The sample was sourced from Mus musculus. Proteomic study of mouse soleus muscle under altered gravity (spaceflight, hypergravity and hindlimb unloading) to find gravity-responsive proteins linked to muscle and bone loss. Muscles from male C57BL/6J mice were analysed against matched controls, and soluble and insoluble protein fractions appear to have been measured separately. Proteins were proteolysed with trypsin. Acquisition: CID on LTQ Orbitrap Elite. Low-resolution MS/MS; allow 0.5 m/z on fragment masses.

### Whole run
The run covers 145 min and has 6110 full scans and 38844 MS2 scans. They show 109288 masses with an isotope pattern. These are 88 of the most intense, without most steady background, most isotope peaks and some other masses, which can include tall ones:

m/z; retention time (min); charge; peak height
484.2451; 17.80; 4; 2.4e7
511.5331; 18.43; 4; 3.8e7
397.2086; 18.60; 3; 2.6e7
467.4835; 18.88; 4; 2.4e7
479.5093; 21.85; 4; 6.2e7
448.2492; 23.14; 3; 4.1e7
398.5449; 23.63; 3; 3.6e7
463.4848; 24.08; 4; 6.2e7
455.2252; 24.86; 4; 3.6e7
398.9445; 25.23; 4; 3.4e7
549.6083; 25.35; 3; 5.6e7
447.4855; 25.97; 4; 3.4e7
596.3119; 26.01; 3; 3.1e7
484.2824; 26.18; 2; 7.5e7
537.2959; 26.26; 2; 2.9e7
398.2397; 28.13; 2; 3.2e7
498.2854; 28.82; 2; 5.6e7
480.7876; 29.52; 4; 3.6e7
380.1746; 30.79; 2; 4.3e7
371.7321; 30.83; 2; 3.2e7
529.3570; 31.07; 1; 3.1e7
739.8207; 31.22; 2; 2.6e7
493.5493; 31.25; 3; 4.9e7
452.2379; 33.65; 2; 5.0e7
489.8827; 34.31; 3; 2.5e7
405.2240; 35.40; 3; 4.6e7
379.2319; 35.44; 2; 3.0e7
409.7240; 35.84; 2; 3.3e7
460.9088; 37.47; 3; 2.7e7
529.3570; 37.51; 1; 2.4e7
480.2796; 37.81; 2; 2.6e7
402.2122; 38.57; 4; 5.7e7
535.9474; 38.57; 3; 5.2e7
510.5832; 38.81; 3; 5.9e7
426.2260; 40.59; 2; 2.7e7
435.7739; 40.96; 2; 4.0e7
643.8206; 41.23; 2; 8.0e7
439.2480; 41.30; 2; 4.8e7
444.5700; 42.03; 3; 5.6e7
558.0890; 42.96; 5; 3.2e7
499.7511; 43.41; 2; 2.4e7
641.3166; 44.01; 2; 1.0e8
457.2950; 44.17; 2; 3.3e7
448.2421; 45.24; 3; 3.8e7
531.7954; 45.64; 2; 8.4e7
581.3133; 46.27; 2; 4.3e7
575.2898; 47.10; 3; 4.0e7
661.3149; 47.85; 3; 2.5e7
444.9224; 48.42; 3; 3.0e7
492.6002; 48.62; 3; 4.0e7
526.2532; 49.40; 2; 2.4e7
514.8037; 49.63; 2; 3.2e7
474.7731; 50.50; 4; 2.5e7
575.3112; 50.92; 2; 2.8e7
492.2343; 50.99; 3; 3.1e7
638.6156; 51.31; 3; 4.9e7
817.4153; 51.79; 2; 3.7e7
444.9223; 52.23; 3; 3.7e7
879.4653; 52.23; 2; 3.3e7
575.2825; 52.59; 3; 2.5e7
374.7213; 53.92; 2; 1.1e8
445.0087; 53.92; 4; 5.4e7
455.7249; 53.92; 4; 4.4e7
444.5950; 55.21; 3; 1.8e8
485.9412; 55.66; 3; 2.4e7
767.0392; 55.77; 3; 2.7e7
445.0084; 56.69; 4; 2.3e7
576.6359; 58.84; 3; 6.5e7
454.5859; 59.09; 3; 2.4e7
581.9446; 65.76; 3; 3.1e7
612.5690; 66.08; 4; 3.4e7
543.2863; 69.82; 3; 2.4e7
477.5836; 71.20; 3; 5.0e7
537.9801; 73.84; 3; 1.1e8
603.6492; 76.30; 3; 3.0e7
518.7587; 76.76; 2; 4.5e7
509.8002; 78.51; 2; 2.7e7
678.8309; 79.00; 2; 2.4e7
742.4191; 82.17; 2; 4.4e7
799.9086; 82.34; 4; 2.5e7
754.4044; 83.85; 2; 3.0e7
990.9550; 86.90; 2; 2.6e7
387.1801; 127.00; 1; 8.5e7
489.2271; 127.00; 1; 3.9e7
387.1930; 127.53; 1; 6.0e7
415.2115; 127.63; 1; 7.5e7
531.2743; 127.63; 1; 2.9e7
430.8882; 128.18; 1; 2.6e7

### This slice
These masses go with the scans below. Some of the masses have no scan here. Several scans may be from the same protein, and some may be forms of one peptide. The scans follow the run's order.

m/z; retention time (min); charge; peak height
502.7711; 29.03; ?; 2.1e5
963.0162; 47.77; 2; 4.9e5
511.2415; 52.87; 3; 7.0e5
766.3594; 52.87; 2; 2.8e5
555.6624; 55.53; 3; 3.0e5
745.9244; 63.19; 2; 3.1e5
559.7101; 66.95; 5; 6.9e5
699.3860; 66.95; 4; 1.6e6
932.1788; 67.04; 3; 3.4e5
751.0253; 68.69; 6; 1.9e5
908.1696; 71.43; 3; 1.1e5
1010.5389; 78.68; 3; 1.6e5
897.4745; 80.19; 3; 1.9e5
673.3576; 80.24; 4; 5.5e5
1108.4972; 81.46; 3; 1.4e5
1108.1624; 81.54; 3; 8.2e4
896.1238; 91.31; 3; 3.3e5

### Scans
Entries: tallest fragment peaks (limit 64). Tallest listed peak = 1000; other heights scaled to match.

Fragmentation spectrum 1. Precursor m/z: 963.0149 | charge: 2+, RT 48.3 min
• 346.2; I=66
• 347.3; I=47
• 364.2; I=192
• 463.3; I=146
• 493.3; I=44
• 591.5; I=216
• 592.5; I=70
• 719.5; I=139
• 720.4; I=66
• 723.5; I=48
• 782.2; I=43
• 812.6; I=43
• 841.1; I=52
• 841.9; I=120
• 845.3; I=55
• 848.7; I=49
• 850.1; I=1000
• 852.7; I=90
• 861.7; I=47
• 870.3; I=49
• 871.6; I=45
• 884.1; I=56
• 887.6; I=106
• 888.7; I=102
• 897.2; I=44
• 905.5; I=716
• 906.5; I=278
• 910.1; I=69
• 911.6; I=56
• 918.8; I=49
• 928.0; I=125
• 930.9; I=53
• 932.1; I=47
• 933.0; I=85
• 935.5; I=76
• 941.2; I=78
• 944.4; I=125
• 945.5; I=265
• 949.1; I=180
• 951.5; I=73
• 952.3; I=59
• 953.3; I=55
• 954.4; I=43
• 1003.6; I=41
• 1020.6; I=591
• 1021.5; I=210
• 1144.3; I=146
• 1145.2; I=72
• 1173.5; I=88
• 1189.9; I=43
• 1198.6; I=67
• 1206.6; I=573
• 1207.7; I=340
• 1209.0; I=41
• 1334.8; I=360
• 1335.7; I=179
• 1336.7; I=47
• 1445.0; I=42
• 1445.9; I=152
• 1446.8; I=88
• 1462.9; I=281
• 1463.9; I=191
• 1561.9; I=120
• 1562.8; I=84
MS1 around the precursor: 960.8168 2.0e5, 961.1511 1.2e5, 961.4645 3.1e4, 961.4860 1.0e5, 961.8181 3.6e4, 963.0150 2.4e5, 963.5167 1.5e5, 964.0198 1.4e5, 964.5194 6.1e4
First choice: LIHVQKWN[Deamidated]GQETTLTR (confidence 80%) / LIHVQKWNGQ[Deamidated]ETTLTR (confidence 10%)
Same sequence; the site is what is uncertain.
Peak labels under the best match:
720.4	y6
905.5	y8
1020.6	y9
1206.6	y10
1334.8	y11
1462.9	y12
1561.9	y13
850.1	y14^2
364.2	b3
463.3	b4
719.5	b6
346.2	b3-18
887.6	b7-18
591.5	y5 or b5
906.5	y8 isotope
1021.5	y9 isotope
1207.7	y10 isotope
1335.7	y11 isotope
1463.9	y12 isotope
1562.8	y13 isotope

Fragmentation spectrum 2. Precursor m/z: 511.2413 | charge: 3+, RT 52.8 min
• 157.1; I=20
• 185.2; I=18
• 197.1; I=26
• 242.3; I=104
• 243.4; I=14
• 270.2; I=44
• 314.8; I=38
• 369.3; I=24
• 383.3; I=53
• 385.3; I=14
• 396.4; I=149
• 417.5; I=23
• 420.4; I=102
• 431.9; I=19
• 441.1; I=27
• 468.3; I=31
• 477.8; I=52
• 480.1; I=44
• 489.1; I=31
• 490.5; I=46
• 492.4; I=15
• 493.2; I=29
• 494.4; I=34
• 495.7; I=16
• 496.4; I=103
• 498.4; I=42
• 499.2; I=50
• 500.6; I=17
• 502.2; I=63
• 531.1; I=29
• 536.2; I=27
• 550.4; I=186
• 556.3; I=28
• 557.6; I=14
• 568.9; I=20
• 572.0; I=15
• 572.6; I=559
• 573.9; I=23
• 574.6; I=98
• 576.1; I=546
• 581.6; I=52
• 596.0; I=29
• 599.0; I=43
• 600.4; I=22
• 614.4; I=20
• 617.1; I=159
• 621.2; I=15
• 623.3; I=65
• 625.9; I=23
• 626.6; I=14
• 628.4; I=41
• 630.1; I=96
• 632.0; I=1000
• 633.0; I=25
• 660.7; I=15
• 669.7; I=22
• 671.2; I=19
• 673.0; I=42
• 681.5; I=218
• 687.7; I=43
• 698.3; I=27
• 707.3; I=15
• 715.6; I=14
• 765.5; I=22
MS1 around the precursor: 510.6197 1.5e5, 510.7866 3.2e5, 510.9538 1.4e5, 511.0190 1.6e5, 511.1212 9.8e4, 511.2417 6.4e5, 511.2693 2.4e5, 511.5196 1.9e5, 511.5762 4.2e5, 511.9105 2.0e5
First choice: [Carbamidomethyl]-LVDSKNFDDYMK (confidence 85%) / anything else (confidence 15%)
Peak labels:
441.1	y3
556.3	y4
574.6	y9^2
632.0	y10^2
681.5	y11^2
270.2	b2
600.4	b5
242.3	a2

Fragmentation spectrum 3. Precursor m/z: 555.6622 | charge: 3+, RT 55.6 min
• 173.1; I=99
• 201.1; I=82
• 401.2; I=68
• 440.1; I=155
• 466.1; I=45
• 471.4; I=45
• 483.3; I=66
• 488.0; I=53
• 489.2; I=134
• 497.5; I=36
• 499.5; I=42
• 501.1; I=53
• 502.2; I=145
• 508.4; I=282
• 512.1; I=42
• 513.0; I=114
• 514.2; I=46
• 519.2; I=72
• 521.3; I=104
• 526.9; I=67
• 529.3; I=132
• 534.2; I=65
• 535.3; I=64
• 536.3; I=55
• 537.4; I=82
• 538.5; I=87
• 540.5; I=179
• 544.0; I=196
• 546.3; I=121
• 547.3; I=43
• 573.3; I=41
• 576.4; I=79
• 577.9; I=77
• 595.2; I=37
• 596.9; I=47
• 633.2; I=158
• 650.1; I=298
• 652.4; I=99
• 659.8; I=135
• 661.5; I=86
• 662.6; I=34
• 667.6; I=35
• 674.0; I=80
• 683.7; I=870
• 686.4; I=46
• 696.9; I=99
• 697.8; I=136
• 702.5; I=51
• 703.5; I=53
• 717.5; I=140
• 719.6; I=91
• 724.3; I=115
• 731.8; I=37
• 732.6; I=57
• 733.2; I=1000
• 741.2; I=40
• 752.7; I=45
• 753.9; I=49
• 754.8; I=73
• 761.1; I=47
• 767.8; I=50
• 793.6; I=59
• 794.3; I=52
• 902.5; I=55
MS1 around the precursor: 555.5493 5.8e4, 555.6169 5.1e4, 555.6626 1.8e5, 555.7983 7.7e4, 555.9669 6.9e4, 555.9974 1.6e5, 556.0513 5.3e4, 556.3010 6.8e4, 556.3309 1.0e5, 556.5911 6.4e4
First choice: none found

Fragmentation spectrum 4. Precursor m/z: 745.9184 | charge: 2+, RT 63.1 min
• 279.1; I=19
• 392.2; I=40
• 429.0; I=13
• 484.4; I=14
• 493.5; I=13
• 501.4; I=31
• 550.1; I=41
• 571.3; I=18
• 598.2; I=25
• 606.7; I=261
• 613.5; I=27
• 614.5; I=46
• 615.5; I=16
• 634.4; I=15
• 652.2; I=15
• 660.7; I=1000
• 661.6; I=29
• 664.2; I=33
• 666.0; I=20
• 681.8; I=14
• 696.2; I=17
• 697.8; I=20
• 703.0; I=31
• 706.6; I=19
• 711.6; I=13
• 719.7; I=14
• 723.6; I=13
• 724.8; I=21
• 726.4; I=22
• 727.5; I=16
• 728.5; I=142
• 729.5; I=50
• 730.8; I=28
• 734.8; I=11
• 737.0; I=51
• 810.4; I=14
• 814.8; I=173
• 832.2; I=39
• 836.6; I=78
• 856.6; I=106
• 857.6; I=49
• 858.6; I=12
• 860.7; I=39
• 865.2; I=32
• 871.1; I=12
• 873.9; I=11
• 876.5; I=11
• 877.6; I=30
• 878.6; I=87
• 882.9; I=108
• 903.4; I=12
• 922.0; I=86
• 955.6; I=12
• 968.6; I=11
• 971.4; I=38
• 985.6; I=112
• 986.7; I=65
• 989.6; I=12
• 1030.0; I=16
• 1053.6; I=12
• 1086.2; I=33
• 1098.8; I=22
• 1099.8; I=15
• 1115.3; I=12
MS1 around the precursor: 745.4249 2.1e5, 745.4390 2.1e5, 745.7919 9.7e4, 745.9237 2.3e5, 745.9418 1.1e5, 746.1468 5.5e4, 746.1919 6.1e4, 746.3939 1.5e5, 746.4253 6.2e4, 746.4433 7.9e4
First choice: YDLLEKNINIVR as its M+1 isotope (confidence 80%) / YDLLEKNIN[Deamidated]IVR (confidence 5%) / anything else (confidence 15%)
Peak labels under the best match:
501.4	y4
614.5	y5
728.5	y6
856.6	y7
985.6	y8
1098.8	y9
550.1	y9^2
606.7	y10^2
664.2	y11^2
392.2	b3
615.5	y5 isotope
729.5	y6 isotope
857.6	y7 isotope
986.7	y8 isotope
1099.8	y9 isotope

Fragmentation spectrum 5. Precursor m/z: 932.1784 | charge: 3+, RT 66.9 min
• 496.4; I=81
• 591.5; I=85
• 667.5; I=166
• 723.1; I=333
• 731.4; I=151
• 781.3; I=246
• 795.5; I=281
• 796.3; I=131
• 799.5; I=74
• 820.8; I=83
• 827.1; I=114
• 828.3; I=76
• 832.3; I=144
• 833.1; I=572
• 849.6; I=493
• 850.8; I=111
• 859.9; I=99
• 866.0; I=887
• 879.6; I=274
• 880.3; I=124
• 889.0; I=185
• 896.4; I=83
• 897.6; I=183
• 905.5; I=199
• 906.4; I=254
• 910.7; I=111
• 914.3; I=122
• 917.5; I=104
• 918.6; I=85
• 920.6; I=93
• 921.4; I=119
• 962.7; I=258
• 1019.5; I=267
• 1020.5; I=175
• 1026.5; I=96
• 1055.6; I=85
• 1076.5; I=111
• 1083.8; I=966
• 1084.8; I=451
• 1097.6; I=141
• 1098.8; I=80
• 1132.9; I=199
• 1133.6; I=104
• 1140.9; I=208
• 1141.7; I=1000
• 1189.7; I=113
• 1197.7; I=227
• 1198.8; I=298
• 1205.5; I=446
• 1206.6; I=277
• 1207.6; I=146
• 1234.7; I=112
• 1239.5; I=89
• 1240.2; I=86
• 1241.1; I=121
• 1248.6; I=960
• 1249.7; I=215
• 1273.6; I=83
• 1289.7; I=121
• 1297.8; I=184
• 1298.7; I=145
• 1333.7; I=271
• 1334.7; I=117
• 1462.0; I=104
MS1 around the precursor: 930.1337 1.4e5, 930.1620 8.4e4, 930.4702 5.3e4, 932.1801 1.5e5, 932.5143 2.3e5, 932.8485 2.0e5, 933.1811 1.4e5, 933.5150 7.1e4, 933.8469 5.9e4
First choice: SLVTLDGGKLIHVQKWNGQETTLTR (confidence 99%)
Peak labels:
905.5	y8
1019.5	y9
1205.5	y10
849.6	y14^2
906.4	y15^2
962.7	y16^2
1026.5	y17^2
1083.8	y19^2
1140.9	y20^2
1197.7	y21^2
1248.6	y22^2
1297.8	y23^2
1097.6	b11
1234.7	b12
795.5	b15^2
879.6	b16-18^2
667.5	b13^2 or y11^2
731.4	b14^2 or y12^2
1333.7	b13 or y11
1020.5	y9 isotope
1098.8	b11 isotope
1206.6	y10 isotope

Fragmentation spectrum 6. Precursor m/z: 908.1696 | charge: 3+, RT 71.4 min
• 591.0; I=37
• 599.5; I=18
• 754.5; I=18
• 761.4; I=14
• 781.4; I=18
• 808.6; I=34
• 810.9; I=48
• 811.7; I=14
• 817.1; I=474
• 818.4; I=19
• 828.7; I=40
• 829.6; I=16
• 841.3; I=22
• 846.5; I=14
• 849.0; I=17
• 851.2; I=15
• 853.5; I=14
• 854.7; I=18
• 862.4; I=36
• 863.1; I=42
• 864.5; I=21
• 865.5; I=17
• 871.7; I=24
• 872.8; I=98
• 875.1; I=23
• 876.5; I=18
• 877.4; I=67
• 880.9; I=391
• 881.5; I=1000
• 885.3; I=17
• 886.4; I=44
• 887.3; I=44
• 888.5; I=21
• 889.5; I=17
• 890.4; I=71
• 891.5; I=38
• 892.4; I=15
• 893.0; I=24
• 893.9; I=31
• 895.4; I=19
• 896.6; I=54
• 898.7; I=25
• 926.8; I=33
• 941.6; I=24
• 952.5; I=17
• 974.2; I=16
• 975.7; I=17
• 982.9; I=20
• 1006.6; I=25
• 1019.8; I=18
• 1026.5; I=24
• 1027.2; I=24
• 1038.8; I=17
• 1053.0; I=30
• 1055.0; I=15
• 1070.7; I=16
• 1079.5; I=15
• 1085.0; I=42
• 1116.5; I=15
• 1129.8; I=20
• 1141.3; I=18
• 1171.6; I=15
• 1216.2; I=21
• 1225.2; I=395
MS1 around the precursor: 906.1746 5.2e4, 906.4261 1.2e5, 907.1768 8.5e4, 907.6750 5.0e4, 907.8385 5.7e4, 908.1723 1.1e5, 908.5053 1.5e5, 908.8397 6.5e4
First choice: C[Carbamidomethyl]IPALDSLKPAN[Deamidated]EDQKIGIEIIKR (confidence 60%) / C[Carbamidomethyl]IPALDSLKPANEDQ[Deamidated]KIGIEIIKR (confidence 10%) / anything else (confidence 30%)
Peak labels under the best match:
828.7	y7
941.6	y8
863.1	y15^2
1027.2	y18^2
1225.2	y22^2
817.1	y22^3
829.6	y7 isotope

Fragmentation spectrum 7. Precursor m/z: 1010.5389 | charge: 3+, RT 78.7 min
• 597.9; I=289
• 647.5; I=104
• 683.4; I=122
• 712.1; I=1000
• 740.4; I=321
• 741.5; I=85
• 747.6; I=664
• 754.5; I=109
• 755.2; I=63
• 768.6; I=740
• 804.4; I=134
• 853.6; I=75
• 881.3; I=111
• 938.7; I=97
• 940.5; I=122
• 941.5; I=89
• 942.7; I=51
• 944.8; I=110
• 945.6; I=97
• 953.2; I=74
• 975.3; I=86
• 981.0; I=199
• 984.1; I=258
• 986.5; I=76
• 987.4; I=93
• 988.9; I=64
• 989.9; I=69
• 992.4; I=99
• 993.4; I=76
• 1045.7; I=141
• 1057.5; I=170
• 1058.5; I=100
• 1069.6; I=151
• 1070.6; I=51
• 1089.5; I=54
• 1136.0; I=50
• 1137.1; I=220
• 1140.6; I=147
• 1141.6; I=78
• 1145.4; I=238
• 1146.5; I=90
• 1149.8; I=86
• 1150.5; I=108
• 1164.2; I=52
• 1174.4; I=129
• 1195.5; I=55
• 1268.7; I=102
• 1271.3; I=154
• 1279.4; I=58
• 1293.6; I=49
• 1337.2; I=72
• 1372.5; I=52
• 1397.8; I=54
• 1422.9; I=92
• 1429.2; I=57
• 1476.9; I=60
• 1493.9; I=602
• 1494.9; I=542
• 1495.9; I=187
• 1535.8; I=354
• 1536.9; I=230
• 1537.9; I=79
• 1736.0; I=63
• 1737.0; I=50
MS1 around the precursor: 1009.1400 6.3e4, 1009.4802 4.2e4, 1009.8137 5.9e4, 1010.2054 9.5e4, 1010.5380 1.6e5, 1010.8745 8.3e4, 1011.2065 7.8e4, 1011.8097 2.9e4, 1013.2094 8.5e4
First choice: TALAMGADRGIHVEIPGAQ[Deamidated]AESLGPLQVAR (confidence 55%) / anything else (confidence 45%)
Peak labels:
683.4	y6
740.4	y7
853.6	y8
940.5	y9
1069.6	y10
1140.6	y11
1397.8	y14
747.6	y15^2
804.4	y16^2
987.4	y19^2
1150.5	y22^2
1337.2	y26^2
1429.2	y28^2
1057.5	b11
597.9	b12^2
1293.6	b13
647.5	b13^2
712.1	b14^2
1535.8	b15
768.6	b15^2
881.3	b18^2
981.0	b20^2
1045.7	b21^2
1089.5	b22^2
1145.4	b23^2
1174.4	b24^2
1279.4	b26^2
741.5	y7 isotope
941.5	y9 isotope
1058.5	b11 isotope
1070.6	y10 isotope
1141.6	y11 isotope
1536.9	b15 isotope

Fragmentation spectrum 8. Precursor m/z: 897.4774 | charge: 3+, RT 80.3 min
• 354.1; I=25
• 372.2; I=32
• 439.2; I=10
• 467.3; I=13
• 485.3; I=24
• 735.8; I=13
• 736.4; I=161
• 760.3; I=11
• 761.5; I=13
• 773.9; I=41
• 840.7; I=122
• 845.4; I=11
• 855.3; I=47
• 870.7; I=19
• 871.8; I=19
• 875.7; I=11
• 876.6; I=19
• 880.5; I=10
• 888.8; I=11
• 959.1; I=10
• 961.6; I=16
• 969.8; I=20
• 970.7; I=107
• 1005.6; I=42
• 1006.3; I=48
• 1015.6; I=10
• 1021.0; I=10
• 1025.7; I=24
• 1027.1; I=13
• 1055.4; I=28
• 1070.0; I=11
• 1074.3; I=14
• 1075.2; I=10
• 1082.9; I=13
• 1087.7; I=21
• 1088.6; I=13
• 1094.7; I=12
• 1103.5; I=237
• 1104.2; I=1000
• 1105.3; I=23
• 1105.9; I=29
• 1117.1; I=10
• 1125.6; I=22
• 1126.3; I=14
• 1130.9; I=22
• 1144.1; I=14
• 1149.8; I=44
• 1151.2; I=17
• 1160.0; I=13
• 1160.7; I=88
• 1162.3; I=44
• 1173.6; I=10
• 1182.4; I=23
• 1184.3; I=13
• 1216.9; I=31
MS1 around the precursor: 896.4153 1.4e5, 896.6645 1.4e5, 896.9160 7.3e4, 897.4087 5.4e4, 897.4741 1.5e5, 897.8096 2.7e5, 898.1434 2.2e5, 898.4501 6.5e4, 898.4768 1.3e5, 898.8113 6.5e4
First choice: EEIIPVAPEYDKSGEYPFPLIKR (confidence 90%)
Peak labels:
1005.6	y17^2
1055.4	y18^2
1103.5	y19^2
773.9	y20^3
1216.9	y21^2
372.2	b3
485.3	b4
354.1	b3-18
736.4	b13^2 or y19^3

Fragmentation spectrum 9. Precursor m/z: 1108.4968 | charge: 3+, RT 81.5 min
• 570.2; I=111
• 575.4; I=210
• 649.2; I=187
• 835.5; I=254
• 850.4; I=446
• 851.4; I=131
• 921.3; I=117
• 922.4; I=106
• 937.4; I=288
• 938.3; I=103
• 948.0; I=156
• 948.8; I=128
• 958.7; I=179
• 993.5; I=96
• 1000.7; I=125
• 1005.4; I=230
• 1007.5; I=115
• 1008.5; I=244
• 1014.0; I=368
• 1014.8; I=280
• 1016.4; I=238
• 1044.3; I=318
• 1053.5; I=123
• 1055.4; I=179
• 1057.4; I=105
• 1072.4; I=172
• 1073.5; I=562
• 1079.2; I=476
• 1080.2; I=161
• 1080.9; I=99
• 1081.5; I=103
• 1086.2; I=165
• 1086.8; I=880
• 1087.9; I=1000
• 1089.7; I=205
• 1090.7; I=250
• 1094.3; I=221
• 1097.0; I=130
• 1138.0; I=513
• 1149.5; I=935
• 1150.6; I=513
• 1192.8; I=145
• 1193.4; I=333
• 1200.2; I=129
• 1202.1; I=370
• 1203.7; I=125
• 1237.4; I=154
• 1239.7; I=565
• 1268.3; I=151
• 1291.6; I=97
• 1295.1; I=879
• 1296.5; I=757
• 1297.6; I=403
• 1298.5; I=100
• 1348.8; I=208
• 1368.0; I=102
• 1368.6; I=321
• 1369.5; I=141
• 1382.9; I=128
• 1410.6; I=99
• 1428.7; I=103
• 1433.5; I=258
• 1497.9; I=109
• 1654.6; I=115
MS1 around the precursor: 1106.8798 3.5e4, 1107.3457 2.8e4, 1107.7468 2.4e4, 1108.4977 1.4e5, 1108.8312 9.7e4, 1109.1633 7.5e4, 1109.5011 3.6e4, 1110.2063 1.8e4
First choice: EAEEEFWQN[Deamidated]QHPQPYIFPDSPGGTSFER (confidence 45%) / EAEEEFWQNQ[Deamidated]HPQPYIFPDSPGGTSFER (confidence 30%) / EAEEEFWQNQHPQ[Deamidated]PYIFPDSPGGTSFER (confidence 10%) / anything else (confidence 15%)
Same sequence; the site is what is uncertain.
Peak labels under the best match:
850.4	y8
937.4	y9
1149.5	y11
575.4	y11^2
1296.5	y12
835.5	y15^2
948.0	y17^2
1016.4	y18^2
1080.9	y19^2
1138.0	y20^2
1202.1	y21^2
1295.1	y22^2
1368.6	y23^2
1433.5	y24^2
1497.9	y25^2
921.3	b7
1654.6	b13
1087.9	b17^2
1237.4	b20^2
570.2	b5-18
1005.4	b16-18^2
1079.2	b17-18^2
851.4	y8 isotope
938.3	y9 isotope
1150.6	y11 isotope
1297.6	y12 isotope

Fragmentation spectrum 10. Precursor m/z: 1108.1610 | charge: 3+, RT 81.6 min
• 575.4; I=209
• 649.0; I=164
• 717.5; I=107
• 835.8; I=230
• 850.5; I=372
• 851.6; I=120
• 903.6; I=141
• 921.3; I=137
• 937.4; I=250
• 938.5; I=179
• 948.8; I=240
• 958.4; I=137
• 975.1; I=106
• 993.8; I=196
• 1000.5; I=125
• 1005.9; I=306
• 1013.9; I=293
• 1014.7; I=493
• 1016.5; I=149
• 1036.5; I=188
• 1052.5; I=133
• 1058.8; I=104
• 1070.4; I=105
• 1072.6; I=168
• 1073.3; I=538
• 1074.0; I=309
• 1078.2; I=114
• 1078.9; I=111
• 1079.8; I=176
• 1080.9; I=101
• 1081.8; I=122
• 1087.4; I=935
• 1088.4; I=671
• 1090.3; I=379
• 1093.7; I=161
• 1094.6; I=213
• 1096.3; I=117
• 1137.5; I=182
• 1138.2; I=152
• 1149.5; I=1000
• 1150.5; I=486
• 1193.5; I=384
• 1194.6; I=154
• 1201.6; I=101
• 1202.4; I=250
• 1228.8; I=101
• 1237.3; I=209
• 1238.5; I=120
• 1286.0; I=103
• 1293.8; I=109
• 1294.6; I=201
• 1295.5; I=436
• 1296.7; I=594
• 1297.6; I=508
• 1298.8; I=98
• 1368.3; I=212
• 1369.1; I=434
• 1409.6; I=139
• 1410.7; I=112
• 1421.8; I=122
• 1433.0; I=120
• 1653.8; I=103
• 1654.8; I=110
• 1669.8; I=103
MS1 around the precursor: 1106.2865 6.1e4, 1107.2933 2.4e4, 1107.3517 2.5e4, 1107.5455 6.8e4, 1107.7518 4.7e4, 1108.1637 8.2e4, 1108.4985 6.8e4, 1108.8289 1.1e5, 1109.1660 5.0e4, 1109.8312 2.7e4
First choice: EAEEEFWQNQHPQPYIFPDSPGGTSFER (confidence 99%)
Peak labels:
850.5	y8
937.4	y9
1052.5	y10
1149.5	y11
575.4	y11^2
1296.7	y12
649.0	y12^2
1409.6	y13
1669.8	y15
835.8	y15^2
1016.5	y18^2
1137.5	y20^2
1201.6	y21^2
1294.6	y22^2
1368.3	y23^2
1433.0	y24^2
921.3	b7
1653.8	b13
1013.9	b16^2
1087.4	b17^2
1193.5	b19^2
1237.3	b20^2
851.6	y8 isotope
938.5	y9 isotope
1150.5	y11 isotope
1297.6	y12 isotope
1654.8	b13 isotope

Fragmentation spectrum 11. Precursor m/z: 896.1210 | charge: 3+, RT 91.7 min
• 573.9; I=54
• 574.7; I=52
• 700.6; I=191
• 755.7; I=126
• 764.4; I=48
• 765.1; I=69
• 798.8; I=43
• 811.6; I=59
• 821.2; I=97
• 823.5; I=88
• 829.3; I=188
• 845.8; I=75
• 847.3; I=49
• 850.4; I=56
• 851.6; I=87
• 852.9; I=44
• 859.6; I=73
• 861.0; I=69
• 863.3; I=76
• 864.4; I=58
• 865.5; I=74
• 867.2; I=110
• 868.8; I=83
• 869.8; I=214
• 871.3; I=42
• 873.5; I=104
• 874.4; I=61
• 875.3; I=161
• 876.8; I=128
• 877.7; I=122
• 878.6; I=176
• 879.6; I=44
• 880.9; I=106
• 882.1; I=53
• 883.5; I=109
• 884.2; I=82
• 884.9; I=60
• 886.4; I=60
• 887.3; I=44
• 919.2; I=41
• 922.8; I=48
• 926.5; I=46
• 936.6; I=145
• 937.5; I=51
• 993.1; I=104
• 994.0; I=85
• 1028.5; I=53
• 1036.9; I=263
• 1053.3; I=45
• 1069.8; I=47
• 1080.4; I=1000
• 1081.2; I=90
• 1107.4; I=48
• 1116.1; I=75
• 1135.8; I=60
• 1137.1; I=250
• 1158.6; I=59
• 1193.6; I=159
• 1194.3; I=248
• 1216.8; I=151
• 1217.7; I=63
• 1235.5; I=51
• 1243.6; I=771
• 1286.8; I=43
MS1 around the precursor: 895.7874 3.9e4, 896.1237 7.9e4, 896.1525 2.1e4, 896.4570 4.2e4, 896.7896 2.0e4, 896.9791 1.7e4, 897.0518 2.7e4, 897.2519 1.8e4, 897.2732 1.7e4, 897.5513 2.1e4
First choice: TVVNISSLC[Carbamidomethyl]ALQ[Deamidated]PYKGWGLYC[Carbamidomethyl]AGK (confidence 55%) / TVVNISSLC[Carbamidomethyl]ALQPYKGWGLYC[Carbamidomethyl]AGK as its M+1 isotope (confidence 15%) / anything else (confidence 30%)
Deamidation and a 13C precursor both add about 1 Da.
Peak labels under the best match:
700.6	y12^2
765.1	y13^2
821.2	y14^2
1036.9	y18^2
1080.4	y19^2
1137.1	y20^2
1194.3	y21^2
1243.6	y22^2
1158.6	b11
867.2	b16^2

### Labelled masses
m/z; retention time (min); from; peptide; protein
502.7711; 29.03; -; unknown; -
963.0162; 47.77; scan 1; LIHVQKWN[Deamidated]GQETTLTR (site uncertain); Fabp3
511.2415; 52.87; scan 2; [Carbamidomethyl]-LVDSKNFDDYMK; Fabp3
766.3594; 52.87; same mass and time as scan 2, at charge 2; [Carbamidomethyl]-LVDSKNFDDYMK; Fabp3
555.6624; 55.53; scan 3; unknown; -
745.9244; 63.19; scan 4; YDLLEKNINIVR as its M+1 isotope (modification uncertain); Aco2
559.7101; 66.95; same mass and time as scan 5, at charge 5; SLVTLDGGKLIHVQKWNGQETTLTR; Fabp3
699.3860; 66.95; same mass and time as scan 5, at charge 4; SLVTLDGGKLIHVQKWNGQETTLTR; Fabp3
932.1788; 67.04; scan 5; SLVTLDGGKLIHVQKWNGQETTLTR; Fabp3
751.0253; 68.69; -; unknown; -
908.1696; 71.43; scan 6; C[Carbamidomethyl]IPALDSLKPAN[Deamidated]EDQKIGIEIIKR (uncertain); Hspd1, if the peptide is right
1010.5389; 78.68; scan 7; TALAMGADRGIHVEIPGAQ[Deamidated]AESLGPLQVAR (uncertain); Etfb, if the peptide is right
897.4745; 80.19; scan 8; EEIIPVAPEYDKSGEYPFPLIKR; Acadm
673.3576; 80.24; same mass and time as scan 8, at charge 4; EEIIPVAPEYDKSGEYPFPLIKR; Acadm
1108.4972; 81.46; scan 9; EAEEEFWQN[Deamidated]QHPQPYIFPDSPGGTSFER (site uncertain); Ndufb9
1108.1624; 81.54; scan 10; EAEEEFWQNQHPQPYIFPDSPGGTSFER; Ndufb9
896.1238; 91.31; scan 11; TVVNISSLC[Carbamidomethyl]ALQ[Deamidated]PYKGWGLYC[Carbamidomethyl]AGK (uncertain); Spr, if the peptide is right

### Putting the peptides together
- Scans 1, 2 and 5: 3 peptides of Fatty acid-binding protein, heart (Fabp3, P11404). These scans cover residues 11-22 and 83-107 of its 133 residues.